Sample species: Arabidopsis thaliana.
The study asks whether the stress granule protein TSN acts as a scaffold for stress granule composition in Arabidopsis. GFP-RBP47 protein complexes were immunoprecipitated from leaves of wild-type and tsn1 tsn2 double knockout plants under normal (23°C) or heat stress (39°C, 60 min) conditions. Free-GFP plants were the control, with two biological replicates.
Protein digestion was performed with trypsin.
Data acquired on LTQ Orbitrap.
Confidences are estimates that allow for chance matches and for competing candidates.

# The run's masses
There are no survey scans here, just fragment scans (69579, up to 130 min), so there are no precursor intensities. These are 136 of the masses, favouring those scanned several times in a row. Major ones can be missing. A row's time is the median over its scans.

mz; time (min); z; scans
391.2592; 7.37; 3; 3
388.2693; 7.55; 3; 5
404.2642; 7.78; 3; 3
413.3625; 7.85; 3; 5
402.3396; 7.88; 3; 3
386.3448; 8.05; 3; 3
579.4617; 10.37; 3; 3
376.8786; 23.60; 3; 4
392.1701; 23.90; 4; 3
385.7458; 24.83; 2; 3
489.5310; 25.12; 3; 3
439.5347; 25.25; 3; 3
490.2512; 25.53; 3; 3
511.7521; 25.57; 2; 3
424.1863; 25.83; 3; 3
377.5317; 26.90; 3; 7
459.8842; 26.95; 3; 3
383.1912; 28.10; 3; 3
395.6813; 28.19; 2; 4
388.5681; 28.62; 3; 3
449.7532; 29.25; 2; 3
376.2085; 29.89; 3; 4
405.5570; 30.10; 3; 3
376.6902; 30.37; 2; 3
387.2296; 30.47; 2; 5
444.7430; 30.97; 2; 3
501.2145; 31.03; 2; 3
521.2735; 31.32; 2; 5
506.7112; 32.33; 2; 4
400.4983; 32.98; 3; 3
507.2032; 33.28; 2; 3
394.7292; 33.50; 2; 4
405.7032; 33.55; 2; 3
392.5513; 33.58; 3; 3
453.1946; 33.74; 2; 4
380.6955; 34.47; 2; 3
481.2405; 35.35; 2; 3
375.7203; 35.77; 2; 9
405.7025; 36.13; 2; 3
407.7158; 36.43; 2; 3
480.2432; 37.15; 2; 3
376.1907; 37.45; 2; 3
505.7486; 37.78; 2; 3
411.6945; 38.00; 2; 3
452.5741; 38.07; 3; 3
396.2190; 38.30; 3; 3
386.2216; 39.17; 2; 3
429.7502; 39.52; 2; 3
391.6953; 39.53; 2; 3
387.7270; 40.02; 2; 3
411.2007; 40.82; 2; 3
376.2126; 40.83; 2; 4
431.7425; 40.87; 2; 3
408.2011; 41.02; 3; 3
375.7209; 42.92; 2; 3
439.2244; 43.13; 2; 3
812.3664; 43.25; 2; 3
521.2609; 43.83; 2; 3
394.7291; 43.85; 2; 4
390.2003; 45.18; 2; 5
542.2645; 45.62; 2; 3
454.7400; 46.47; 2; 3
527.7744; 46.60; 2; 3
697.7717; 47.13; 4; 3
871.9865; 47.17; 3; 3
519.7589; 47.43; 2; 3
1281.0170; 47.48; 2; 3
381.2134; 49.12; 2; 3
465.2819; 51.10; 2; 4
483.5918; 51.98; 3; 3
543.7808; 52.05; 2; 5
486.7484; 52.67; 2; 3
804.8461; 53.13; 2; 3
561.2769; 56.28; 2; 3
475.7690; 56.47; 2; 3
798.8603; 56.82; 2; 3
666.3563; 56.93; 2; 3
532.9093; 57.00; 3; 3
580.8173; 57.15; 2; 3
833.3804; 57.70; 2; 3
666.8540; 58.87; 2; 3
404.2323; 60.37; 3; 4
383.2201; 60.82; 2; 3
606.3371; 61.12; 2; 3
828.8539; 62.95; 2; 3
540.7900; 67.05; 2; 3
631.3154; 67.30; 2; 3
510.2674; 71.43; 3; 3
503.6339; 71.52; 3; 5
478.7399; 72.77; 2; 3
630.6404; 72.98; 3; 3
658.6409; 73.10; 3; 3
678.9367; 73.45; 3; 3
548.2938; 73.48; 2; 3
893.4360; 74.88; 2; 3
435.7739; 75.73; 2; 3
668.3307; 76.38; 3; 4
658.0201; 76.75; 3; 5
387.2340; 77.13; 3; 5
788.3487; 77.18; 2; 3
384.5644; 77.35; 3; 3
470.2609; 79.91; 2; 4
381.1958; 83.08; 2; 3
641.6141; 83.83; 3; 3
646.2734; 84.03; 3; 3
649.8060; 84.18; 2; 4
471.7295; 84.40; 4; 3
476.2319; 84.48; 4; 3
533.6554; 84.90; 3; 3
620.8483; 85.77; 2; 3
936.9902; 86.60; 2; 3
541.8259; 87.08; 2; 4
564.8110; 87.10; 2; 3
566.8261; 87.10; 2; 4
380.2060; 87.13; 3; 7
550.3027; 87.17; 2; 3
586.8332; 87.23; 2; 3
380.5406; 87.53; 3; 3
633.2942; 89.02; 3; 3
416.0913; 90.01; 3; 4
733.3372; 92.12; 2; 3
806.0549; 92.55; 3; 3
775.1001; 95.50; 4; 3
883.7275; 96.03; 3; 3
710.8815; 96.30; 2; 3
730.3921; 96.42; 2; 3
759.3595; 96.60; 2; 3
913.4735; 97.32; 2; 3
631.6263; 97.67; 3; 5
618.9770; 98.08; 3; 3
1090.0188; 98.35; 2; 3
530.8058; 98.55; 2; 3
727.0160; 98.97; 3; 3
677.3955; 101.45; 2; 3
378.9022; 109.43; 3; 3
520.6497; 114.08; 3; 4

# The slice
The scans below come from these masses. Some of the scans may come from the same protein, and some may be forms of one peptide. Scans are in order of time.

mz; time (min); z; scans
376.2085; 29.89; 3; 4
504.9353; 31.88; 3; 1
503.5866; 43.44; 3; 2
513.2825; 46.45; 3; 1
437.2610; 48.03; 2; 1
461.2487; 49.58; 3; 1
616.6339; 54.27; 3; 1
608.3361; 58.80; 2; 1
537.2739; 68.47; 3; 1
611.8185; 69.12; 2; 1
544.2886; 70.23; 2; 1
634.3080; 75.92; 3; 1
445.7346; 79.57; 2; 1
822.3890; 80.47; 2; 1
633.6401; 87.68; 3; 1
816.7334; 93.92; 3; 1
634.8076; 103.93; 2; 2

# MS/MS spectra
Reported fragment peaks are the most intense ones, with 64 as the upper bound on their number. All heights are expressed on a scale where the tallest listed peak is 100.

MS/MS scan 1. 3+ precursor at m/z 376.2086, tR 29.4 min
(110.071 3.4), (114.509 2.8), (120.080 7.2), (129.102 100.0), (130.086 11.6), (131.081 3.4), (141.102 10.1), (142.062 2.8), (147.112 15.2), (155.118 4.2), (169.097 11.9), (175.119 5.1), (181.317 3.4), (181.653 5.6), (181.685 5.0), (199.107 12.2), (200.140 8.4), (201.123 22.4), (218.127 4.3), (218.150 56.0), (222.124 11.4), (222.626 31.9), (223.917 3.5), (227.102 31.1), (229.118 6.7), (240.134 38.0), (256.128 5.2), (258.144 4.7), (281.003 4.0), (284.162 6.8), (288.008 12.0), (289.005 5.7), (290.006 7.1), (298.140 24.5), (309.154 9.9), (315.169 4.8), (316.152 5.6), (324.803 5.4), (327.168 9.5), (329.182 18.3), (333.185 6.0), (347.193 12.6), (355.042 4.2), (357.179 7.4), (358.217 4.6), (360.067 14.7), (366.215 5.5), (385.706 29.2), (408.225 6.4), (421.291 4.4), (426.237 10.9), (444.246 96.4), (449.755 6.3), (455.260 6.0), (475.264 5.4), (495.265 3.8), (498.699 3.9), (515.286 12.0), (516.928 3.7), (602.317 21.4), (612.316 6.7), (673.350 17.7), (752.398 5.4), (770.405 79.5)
Suggested sequence: VEKPASAPEAK - 0.99
Peak assignments:
129.102 y1-H2O
130.086 y1-NH3
141.102 int PA-CO
147.112 y1
169.097 int PA
199.107 int PE-CO
200.140 y2-H2O
201.123 a2
218.150 y2
222.626 y4(2+)
227.102 int PE
229.118 b2
256.128 int PAS
258.144 y5(2+)
298.140 int APE
327.168 int PASA
329.182 y3-H2O
333.185 b7-H2O(2+)
347.193 y3
385.706 y8(2+)
426.237 y4-H2O
444.246 y4
449.755 y9(2+)
515.286 y5
602.317 y6
673.350 y7
752.398 y8-H2O
770.405 y8

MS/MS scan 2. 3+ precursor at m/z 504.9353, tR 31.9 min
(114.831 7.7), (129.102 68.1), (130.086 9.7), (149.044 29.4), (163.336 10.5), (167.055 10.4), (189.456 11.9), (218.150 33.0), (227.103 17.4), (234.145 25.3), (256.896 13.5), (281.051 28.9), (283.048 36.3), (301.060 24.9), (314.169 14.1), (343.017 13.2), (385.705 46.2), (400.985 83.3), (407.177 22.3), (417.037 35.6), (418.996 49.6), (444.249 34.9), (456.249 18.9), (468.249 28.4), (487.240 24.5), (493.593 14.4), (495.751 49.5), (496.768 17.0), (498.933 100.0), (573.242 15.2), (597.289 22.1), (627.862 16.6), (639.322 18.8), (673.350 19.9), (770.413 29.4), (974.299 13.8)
Against scan 1, the neutral mass is about 386.18 Da heavier. Recurring here: scan 1's y2, y4, y7, y8 and y8(2+).
Suggested sequence: EEKVEKPASAPEAK - 0.90
Peak assignments:
129.102 y1-H2O
130.086 y1-NH3
218.150 y2
385.705 y8(2+)
444.249 y4
456.249 b8(2+)
468.249 b4-H2O
498.933 parent-H2O(3+)
597.289 b5-H2O
627.862 y12(2+)
639.322 b12-H2O(2+)
673.350 y7
770.413 y8

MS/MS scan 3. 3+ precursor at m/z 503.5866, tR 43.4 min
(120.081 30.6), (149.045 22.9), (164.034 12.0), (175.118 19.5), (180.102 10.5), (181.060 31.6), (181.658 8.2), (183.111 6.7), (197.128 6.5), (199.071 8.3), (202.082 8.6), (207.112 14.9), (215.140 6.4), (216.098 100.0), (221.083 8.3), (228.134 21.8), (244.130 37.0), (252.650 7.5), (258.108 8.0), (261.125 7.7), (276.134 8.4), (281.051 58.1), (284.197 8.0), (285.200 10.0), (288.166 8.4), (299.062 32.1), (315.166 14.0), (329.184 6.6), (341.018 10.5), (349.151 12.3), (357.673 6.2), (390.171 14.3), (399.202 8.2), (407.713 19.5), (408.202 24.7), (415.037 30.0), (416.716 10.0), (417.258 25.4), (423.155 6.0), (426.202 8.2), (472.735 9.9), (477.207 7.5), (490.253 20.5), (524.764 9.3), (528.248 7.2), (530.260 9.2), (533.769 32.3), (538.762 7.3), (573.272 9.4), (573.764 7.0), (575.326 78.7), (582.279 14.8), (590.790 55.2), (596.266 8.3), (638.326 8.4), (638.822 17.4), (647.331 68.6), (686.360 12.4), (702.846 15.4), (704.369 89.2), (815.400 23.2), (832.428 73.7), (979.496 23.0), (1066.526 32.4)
Suggested sequence: SQLNSFQEASGGKR - 0.99
Peak assignments:
120.081 imm F
175.118 y1
199.071 b2-NH3
202.082 int NS
216.098 b2
228.134 int LN
252.650 y5(2+)
258.108 int QE
276.134 int FQ
288.166 y6(2+)
315.166 int LNS
329.184 b3
349.151 int NSF
407.713 y8-H2O(2+)
408.202 y8-NH3(2+)
416.716 y8(2+)
417.258 y4
426.202 b4-NH3
477.207 int NSFQ
490.253 y9(2+)
524.764 y10-H2O(2+)
530.260 b5
533.769 y10(2+)
575.326 y6
582.279 y11-NH3(2+)
590.790 y11(2+)
638.326 y12-H2O(2+)
638.822 y12-NH3(2+)
647.331 y12(2+)
686.360 y7-H2O
702.846 y13-NH3(2+)
704.369 y7
815.400 y8-NH3
832.428 y8
979.496 y9
1066.526 y10

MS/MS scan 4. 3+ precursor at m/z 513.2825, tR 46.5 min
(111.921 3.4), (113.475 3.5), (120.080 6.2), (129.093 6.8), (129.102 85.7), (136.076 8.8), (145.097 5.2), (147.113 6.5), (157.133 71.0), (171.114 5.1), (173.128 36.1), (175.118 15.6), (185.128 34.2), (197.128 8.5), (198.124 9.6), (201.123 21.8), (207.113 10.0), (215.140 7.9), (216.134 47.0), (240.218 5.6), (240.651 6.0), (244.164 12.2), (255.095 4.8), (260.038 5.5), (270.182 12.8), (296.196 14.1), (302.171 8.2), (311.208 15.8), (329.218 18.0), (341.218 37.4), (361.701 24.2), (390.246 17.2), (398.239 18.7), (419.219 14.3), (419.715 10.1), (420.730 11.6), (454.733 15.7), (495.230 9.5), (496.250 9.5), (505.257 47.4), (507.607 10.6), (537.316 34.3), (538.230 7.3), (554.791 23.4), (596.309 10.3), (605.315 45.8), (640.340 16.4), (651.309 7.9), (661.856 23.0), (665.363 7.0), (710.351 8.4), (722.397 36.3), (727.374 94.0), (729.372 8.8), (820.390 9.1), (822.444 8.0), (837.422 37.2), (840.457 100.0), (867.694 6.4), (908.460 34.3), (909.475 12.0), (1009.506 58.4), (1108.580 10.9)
Suggested sequence: SKITVTADGQFSKR - 0.99
Peak assignments:
120.080 imm F
173.128 int TV-CO
175.118 y1
197.128 int IT-H2O
198.124 b2-H2O
201.123 int TV
215.140 int IT
216.134 b2
302.171 int TVT
311.208 b3-H2O
329.218 b3
361.701 y6(2+)
390.246 y3
419.219 y7(2+)
454.733 y8(2+)
496.250 y9-H2O(2+)
505.257 y9(2+)
507.607 parent-NH3(3+)
537.316 y4
554.791 y10(2+)
596.309 y11-H2O(2+)
605.315 y11(2+)
661.856 y12(2+)
722.397 y6
820.390 y7-NH3
837.422 y7
908.460 y8
1009.506 y9
1108.580 y10

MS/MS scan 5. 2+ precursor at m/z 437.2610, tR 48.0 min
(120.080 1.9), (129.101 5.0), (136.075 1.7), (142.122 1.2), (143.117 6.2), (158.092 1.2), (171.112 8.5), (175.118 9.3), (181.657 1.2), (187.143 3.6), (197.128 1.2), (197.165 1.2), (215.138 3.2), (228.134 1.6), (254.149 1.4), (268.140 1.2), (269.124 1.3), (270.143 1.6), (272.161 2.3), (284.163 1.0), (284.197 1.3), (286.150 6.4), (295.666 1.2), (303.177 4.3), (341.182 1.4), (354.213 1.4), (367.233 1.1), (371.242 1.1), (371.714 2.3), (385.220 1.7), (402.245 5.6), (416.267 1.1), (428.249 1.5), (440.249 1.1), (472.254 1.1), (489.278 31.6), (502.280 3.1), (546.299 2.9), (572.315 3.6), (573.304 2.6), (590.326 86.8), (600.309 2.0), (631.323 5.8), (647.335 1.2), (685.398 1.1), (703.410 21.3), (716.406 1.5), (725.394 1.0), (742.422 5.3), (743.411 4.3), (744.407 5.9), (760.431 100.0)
Suggested sequence: IGITSVQR - 0.99
Peak assignments:
143.117 a2
158.092 y1-NH3
171.112 b2
175.118 y1
187.143 int IT-CO
197.128 int IT-H2O
215.138 int IT
228.134 int VQ
254.149 int GIT-H2O
272.161 int GIT
284.197 b3
286.150 y2-NH3
295.666 y5(2+)
303.177 y2
367.233 b4-H2O
371.714 y7-H2O(2+)
385.220 y3-NH3
402.245 y3
472.254 y4-NH3
489.278 y4
572.315 y5-H2O
573.304 y5-NH3
590.326 y5
685.398 y6-H2O
703.410 y6
742.422 y7-H2O
743.411 y7-NH3
760.431 y7

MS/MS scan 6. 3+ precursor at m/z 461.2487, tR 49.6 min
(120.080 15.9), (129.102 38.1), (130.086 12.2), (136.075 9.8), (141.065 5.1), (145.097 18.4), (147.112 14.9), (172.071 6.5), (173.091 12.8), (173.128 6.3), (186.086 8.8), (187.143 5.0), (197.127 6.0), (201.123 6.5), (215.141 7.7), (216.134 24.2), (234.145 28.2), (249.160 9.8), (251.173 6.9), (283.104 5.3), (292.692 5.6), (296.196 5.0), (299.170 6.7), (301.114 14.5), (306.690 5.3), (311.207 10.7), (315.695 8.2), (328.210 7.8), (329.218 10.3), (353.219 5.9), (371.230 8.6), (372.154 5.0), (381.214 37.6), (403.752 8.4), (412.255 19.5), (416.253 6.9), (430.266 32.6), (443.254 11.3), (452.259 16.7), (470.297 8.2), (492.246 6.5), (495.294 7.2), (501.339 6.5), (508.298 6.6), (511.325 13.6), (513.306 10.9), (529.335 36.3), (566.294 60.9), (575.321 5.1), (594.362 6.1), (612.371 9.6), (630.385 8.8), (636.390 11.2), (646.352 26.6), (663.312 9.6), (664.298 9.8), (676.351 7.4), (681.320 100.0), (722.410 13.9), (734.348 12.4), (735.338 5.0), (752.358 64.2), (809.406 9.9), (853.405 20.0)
Relative to scan 4, this peptide measures about 156.10 Da lighter. Shared peaks include scan 4's b2 and b3. Shifted by that mass: scan 4's y3 to 234.145 (y2 here), y4 to 381.214 (y3 here), y6 to 566.294 (y5 here), y7 to 681.320 (y6 here), y8 to 752.358 (y7 here).
Suggested sequence: SKITVTADGQFSK - 0.99
Peak assignments:
120.080 imm F
129.102 y1-H2O
130.086 y1-NH3
145.097 int TA-CO
147.112 y1
173.091 int TA
173.128 int TV-CO
186.086 int GQ
187.143 int IT-CO
197.127 int IT-H2O
201.123 int TV
215.141 int IT
216.134 b2
234.145 y2
301.114 int DGQ
306.690 b6-H2O(2+)
311.207 b3-H2O
315.695 b6(2+)
329.218 b3
372.154 int ADGQ
381.214 y3
412.255 b4-H2O
430.266 b4
492.246 y4-NH3
501.339 a5
511.325 b5-H2O
529.335 b5
566.294 y5
612.371 b6-H2O
630.385 b6
663.312 y6-H2O
664.298 y6-NH3
681.320 y6
734.348 y7-H2O
735.338 y7-NH3
752.358 y7
853.405 y8

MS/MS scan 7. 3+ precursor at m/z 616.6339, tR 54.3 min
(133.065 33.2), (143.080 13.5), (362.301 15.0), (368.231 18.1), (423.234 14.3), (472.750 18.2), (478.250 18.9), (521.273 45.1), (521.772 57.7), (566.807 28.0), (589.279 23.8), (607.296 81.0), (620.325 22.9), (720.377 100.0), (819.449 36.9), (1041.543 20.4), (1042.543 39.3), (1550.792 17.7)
Suggested sequence: AAVAETQNDEVIEETTK - 0.90
Peak assignments:
143.080 b2
478.250 y4
589.279 y10(2+)
607.296 y5
720.377 y6
819.449 y7

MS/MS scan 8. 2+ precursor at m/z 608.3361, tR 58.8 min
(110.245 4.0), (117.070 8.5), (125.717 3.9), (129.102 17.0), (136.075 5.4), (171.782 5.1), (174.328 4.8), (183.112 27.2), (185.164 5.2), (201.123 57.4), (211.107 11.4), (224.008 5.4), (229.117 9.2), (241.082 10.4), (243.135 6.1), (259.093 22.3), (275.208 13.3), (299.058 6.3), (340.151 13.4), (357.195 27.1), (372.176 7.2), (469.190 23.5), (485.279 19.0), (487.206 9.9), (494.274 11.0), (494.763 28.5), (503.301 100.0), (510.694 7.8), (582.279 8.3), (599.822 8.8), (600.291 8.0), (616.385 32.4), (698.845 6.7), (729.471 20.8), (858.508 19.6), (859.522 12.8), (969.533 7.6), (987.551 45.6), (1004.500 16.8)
Suggested sequence: EVEEIIPMKK - 0.99
Peak assignments:
129.102 y1-H2O
201.123 a2
211.107 b2-H2O
229.117 b2
241.082 int EE-H2O
243.135 int EI
259.093 int EE
275.208 y2
340.151 b3-H2O
357.195 int PMK
372.176 int EEI
469.190 b4-H2O
485.279 y8-H2O(2+)
487.206 b4
494.274 y8(2+)
503.301 y4
582.279 b5-H2O
599.822 parent-NH3(2+)
600.291 b5
616.385 y5
729.471 y6
858.508 y7
969.533 y8-H2O
987.551 y8

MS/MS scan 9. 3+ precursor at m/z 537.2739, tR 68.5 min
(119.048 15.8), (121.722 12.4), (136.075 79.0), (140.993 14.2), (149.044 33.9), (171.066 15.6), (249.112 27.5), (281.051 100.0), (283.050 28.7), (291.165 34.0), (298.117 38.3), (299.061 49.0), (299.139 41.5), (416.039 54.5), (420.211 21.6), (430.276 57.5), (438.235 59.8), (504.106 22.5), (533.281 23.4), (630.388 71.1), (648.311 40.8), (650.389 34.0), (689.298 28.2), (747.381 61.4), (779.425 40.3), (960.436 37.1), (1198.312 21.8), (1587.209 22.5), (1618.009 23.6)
Suggested sequence: DSGKTEAAAEIVFSGK - 0.90
Peak assignments:
291.165 y3
438.235 y4
650.389 y6
689.298 b7
779.425 y7
960.436 b10

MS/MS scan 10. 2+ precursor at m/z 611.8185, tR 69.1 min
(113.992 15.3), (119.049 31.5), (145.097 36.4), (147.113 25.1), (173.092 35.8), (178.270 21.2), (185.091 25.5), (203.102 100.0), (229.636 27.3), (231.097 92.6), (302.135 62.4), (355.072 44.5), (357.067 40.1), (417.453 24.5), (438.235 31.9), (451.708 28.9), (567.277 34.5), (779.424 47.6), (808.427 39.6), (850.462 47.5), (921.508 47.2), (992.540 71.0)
Suggested sequence: TEAAAEIVFSGK - 0.99
Peak assignments:
147.113 y1
203.102 a2
231.097 b2
302.135 b3
438.235 y4
779.424 y7
850.462 y8
921.508 y9
992.540 y10

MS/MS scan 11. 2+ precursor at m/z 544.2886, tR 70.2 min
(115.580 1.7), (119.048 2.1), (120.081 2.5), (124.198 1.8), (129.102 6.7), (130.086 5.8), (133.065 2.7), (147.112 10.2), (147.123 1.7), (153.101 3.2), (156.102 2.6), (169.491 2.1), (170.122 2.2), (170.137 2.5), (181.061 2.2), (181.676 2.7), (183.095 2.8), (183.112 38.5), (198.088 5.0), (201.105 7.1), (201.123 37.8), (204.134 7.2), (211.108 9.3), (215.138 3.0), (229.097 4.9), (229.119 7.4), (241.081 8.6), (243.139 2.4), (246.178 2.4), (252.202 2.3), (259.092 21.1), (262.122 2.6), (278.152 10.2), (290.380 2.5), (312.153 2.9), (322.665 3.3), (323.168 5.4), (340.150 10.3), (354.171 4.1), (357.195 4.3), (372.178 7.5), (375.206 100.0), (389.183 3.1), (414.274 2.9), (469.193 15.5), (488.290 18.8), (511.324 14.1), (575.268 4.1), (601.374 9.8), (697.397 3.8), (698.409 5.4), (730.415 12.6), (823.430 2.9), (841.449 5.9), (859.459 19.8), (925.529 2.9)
Against scan 8, this peptide measures about 128.10 Da lighter. The peaks in common include that scan's b2. Moved by the same mass: that scan's y2 to 147.112 (y1 here), y4 to 375.206 (y3 here), y5 to 488.290 (y4 here), y6 to 601.374 (y5 here), y7 to 730.415 (y6 here).
Suggested sequence: EVEEIIPMK - 0.99
Peak assignments:
129.102 y1-H2O
130.086 y1-NH3
147.112 y1
201.123 a2
211.108 b2-H2O
229.119 b2
241.081 int EE-H2O
259.092 int EE
278.152 y2
340.150 b3-H2O
357.195 y6-NH3(2+)
372.178 int EEI
375.206 y3
469.193 b4-H2O
488.290 y4
601.374 y5
730.415 y6
841.449 y7-H2O
859.459 y7

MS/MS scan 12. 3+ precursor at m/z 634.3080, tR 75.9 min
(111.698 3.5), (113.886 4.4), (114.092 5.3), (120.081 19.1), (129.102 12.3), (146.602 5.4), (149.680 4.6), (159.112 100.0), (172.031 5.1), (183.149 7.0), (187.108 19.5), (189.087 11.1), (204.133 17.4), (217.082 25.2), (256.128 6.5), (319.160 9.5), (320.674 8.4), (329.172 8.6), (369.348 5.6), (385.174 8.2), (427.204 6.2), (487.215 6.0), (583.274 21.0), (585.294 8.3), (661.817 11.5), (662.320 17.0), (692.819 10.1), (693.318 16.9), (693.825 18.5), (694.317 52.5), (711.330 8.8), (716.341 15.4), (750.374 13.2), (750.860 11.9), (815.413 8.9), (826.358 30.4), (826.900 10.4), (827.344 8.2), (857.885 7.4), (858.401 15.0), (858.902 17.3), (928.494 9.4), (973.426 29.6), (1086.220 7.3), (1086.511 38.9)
Suggested sequence: EKVNNMVLFDQGTYDK - 0.90
Peak assignments:
120.081 imm F
129.102 y1-H2O
487.215 y8(2+)
583.274 y5
585.294 b5
693.318 y6-H2O
711.330 y6
716.341 b6
815.413 b7
826.358 y7
928.494 b8
973.426 y8
1086.511 y9

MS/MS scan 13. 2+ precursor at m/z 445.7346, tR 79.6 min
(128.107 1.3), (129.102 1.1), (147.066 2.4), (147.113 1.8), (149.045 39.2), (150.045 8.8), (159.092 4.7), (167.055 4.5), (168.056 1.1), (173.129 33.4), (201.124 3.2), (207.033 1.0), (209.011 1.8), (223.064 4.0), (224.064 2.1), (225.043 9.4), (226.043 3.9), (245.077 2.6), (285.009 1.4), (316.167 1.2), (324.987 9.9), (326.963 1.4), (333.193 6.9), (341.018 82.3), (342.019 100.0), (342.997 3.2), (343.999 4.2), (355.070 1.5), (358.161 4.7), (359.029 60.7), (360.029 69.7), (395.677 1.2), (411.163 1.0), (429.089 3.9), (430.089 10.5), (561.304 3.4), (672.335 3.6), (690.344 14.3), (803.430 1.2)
Suggested sequence: SLEDLWK - 0.90
Peak assignments:
129.102 y1-H2O
147.113 y1
159.092 imm W
173.129 a2
201.124 b2
316.167 y2-NH3
333.193 y2
561.304 y4
672.335 y5-H2O
690.344 y5
803.430 y6

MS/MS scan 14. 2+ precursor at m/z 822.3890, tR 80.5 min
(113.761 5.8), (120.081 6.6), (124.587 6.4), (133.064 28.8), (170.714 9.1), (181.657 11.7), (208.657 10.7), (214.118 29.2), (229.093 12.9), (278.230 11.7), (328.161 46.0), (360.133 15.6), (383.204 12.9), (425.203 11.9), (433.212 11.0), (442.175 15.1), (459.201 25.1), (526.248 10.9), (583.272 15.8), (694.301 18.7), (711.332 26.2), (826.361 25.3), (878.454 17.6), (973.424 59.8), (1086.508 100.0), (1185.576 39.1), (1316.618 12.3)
Relative to scan 12, this peptide measures about 257.14 Da lighter. The peaks in common include scan 12's y5, y6, y7, y8 and y9. Shifted by that mass: scan 12's b5 to 328.161 (b3 here), b6 to 459.201 (b4 here).
Suggested sequence: VNNMVLFDQGTYDK - 0.99
Peak assignments:
120.081 imm F
214.118 b2
229.093 int NN
328.161 b3
360.133 int NNM
425.203 y3
442.175 b4-NH3
459.201 b4
526.248 y4
583.272 y5
694.301 y6-NH3
711.332 y6
826.361 y7
973.424 y8
1086.508 y9
1185.576 y10
1316.618 y11

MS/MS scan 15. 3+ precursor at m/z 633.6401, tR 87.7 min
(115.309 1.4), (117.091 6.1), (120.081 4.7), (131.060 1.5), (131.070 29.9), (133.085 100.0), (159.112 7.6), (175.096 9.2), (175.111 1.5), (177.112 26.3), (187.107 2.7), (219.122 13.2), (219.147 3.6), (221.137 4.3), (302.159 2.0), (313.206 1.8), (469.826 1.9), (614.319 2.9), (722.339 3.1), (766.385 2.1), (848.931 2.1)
Suggested sequence: unidentified

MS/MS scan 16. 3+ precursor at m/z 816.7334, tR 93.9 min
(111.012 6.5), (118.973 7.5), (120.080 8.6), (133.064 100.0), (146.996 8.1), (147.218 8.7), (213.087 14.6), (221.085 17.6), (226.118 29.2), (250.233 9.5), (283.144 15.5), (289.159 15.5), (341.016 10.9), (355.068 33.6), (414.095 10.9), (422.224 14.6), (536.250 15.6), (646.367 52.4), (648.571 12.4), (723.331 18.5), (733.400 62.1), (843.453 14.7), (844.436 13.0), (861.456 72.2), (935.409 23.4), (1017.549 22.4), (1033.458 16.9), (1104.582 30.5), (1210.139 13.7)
Suggested sequence: FYPQPSPDTPDVSGVQSPFINR - 0.90
Peak assignments:
120.080 imm F
213.087 int PD
226.118 int PQ
283.144 a2
289.159 y2
422.224 y7-H2O(2+)
536.250 b4
646.367 y5
733.400 y6
843.453 y7-H2O
844.436 y7-NH3
861.456 y7
1017.549 y9
1033.458 b9
1104.582 y10

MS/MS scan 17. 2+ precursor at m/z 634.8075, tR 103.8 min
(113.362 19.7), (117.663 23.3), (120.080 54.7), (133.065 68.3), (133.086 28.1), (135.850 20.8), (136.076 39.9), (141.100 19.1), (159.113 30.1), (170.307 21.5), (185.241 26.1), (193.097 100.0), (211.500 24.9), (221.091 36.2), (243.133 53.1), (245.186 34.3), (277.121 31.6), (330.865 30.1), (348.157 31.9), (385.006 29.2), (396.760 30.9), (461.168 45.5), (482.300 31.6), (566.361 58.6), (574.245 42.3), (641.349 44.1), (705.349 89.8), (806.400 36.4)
Suggested sequence: GYIETPESM(ox)LL - 0.90
Peak assignments:
136.076 imm Y
193.097 a2
221.091 b2
245.186 y2
348.157 int SM(ox)L
461.168 int PESM(ox)
641.349 y6-CH4SO
705.349 y6
806.400 y7

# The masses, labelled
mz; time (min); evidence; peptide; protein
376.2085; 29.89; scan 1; VEKPASAPEAK; At3g13930
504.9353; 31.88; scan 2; EEKVEKPASAPEAK; At3g13930
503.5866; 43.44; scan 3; SQLNSFQEASGGKR; At3g13930
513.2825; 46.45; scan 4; SKITVTADGQFSKR; RPL22B (or a close relative)
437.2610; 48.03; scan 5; IGITSVQR; HIT4
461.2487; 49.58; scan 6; SKITVTADGQFSK; RPL22B (or a close relative)
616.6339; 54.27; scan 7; AAVAETQNDEVIEETTK; HIT4
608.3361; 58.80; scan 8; EVEEIIPMKK; HIT4
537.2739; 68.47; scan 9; DSGKTEAAAEIVFSGK; hypothetical protein (A0A654EN28)
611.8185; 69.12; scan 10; TEAAAEIVFSGK; hypothetical protein (A0A654EN28)
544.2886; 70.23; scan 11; EVEEIIPMK; HIT4
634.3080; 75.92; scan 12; EKVNNMVLFDQGTYDK; RPS25B
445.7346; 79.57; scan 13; SLEDLWK; HIT4
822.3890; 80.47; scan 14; VNNMVLFDQGTYDK; RPS25B
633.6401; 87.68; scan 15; unassigned; -
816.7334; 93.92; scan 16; FYPQPSPDTPDVSGVQSPFINR; HIT4
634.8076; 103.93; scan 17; GYIETPESM(ox)LL; At3g13930

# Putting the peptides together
- Scans 1, 2, 3 and 17: 4 peptides of Dihydrolipoyllysine-residue acetyltransferase component 2 of pyruvate dehydrogenase complex, mitochondrial (At3g13930, Q8RWN9). These scans cover residues 221-234, 351-364 and 529-539 of its 539 residues.
- Scans 4 and 6: 2 peptides of Large ribosomal subunit protein eL22z (RPL22B, Q9M9W1). These scans cover residues 64-77 of its 124 residues. Each could also come from a close relative.
- Scans 5, 7, 8, 11, 13 and 16: 6 peptides of Protein HEAT INTOLERANT 4 (HIT4, A2RVJ8). These scans cover residues 17-33, 146-152, 230-247 and 404-425 of its 434 residues.
- Scans 9 and 10: 2 peptides of hypothetical protein (AN1_LOCUS6189, A0A654EN28). These scans cover residues 196-211 of its 287 residues.
- Scans 12 and 14: 2 peptides of Small ribosomal subunit protein eS25y (RPS25B, Q9SIK2). These scans cover residues 35-50 of its 108 residues.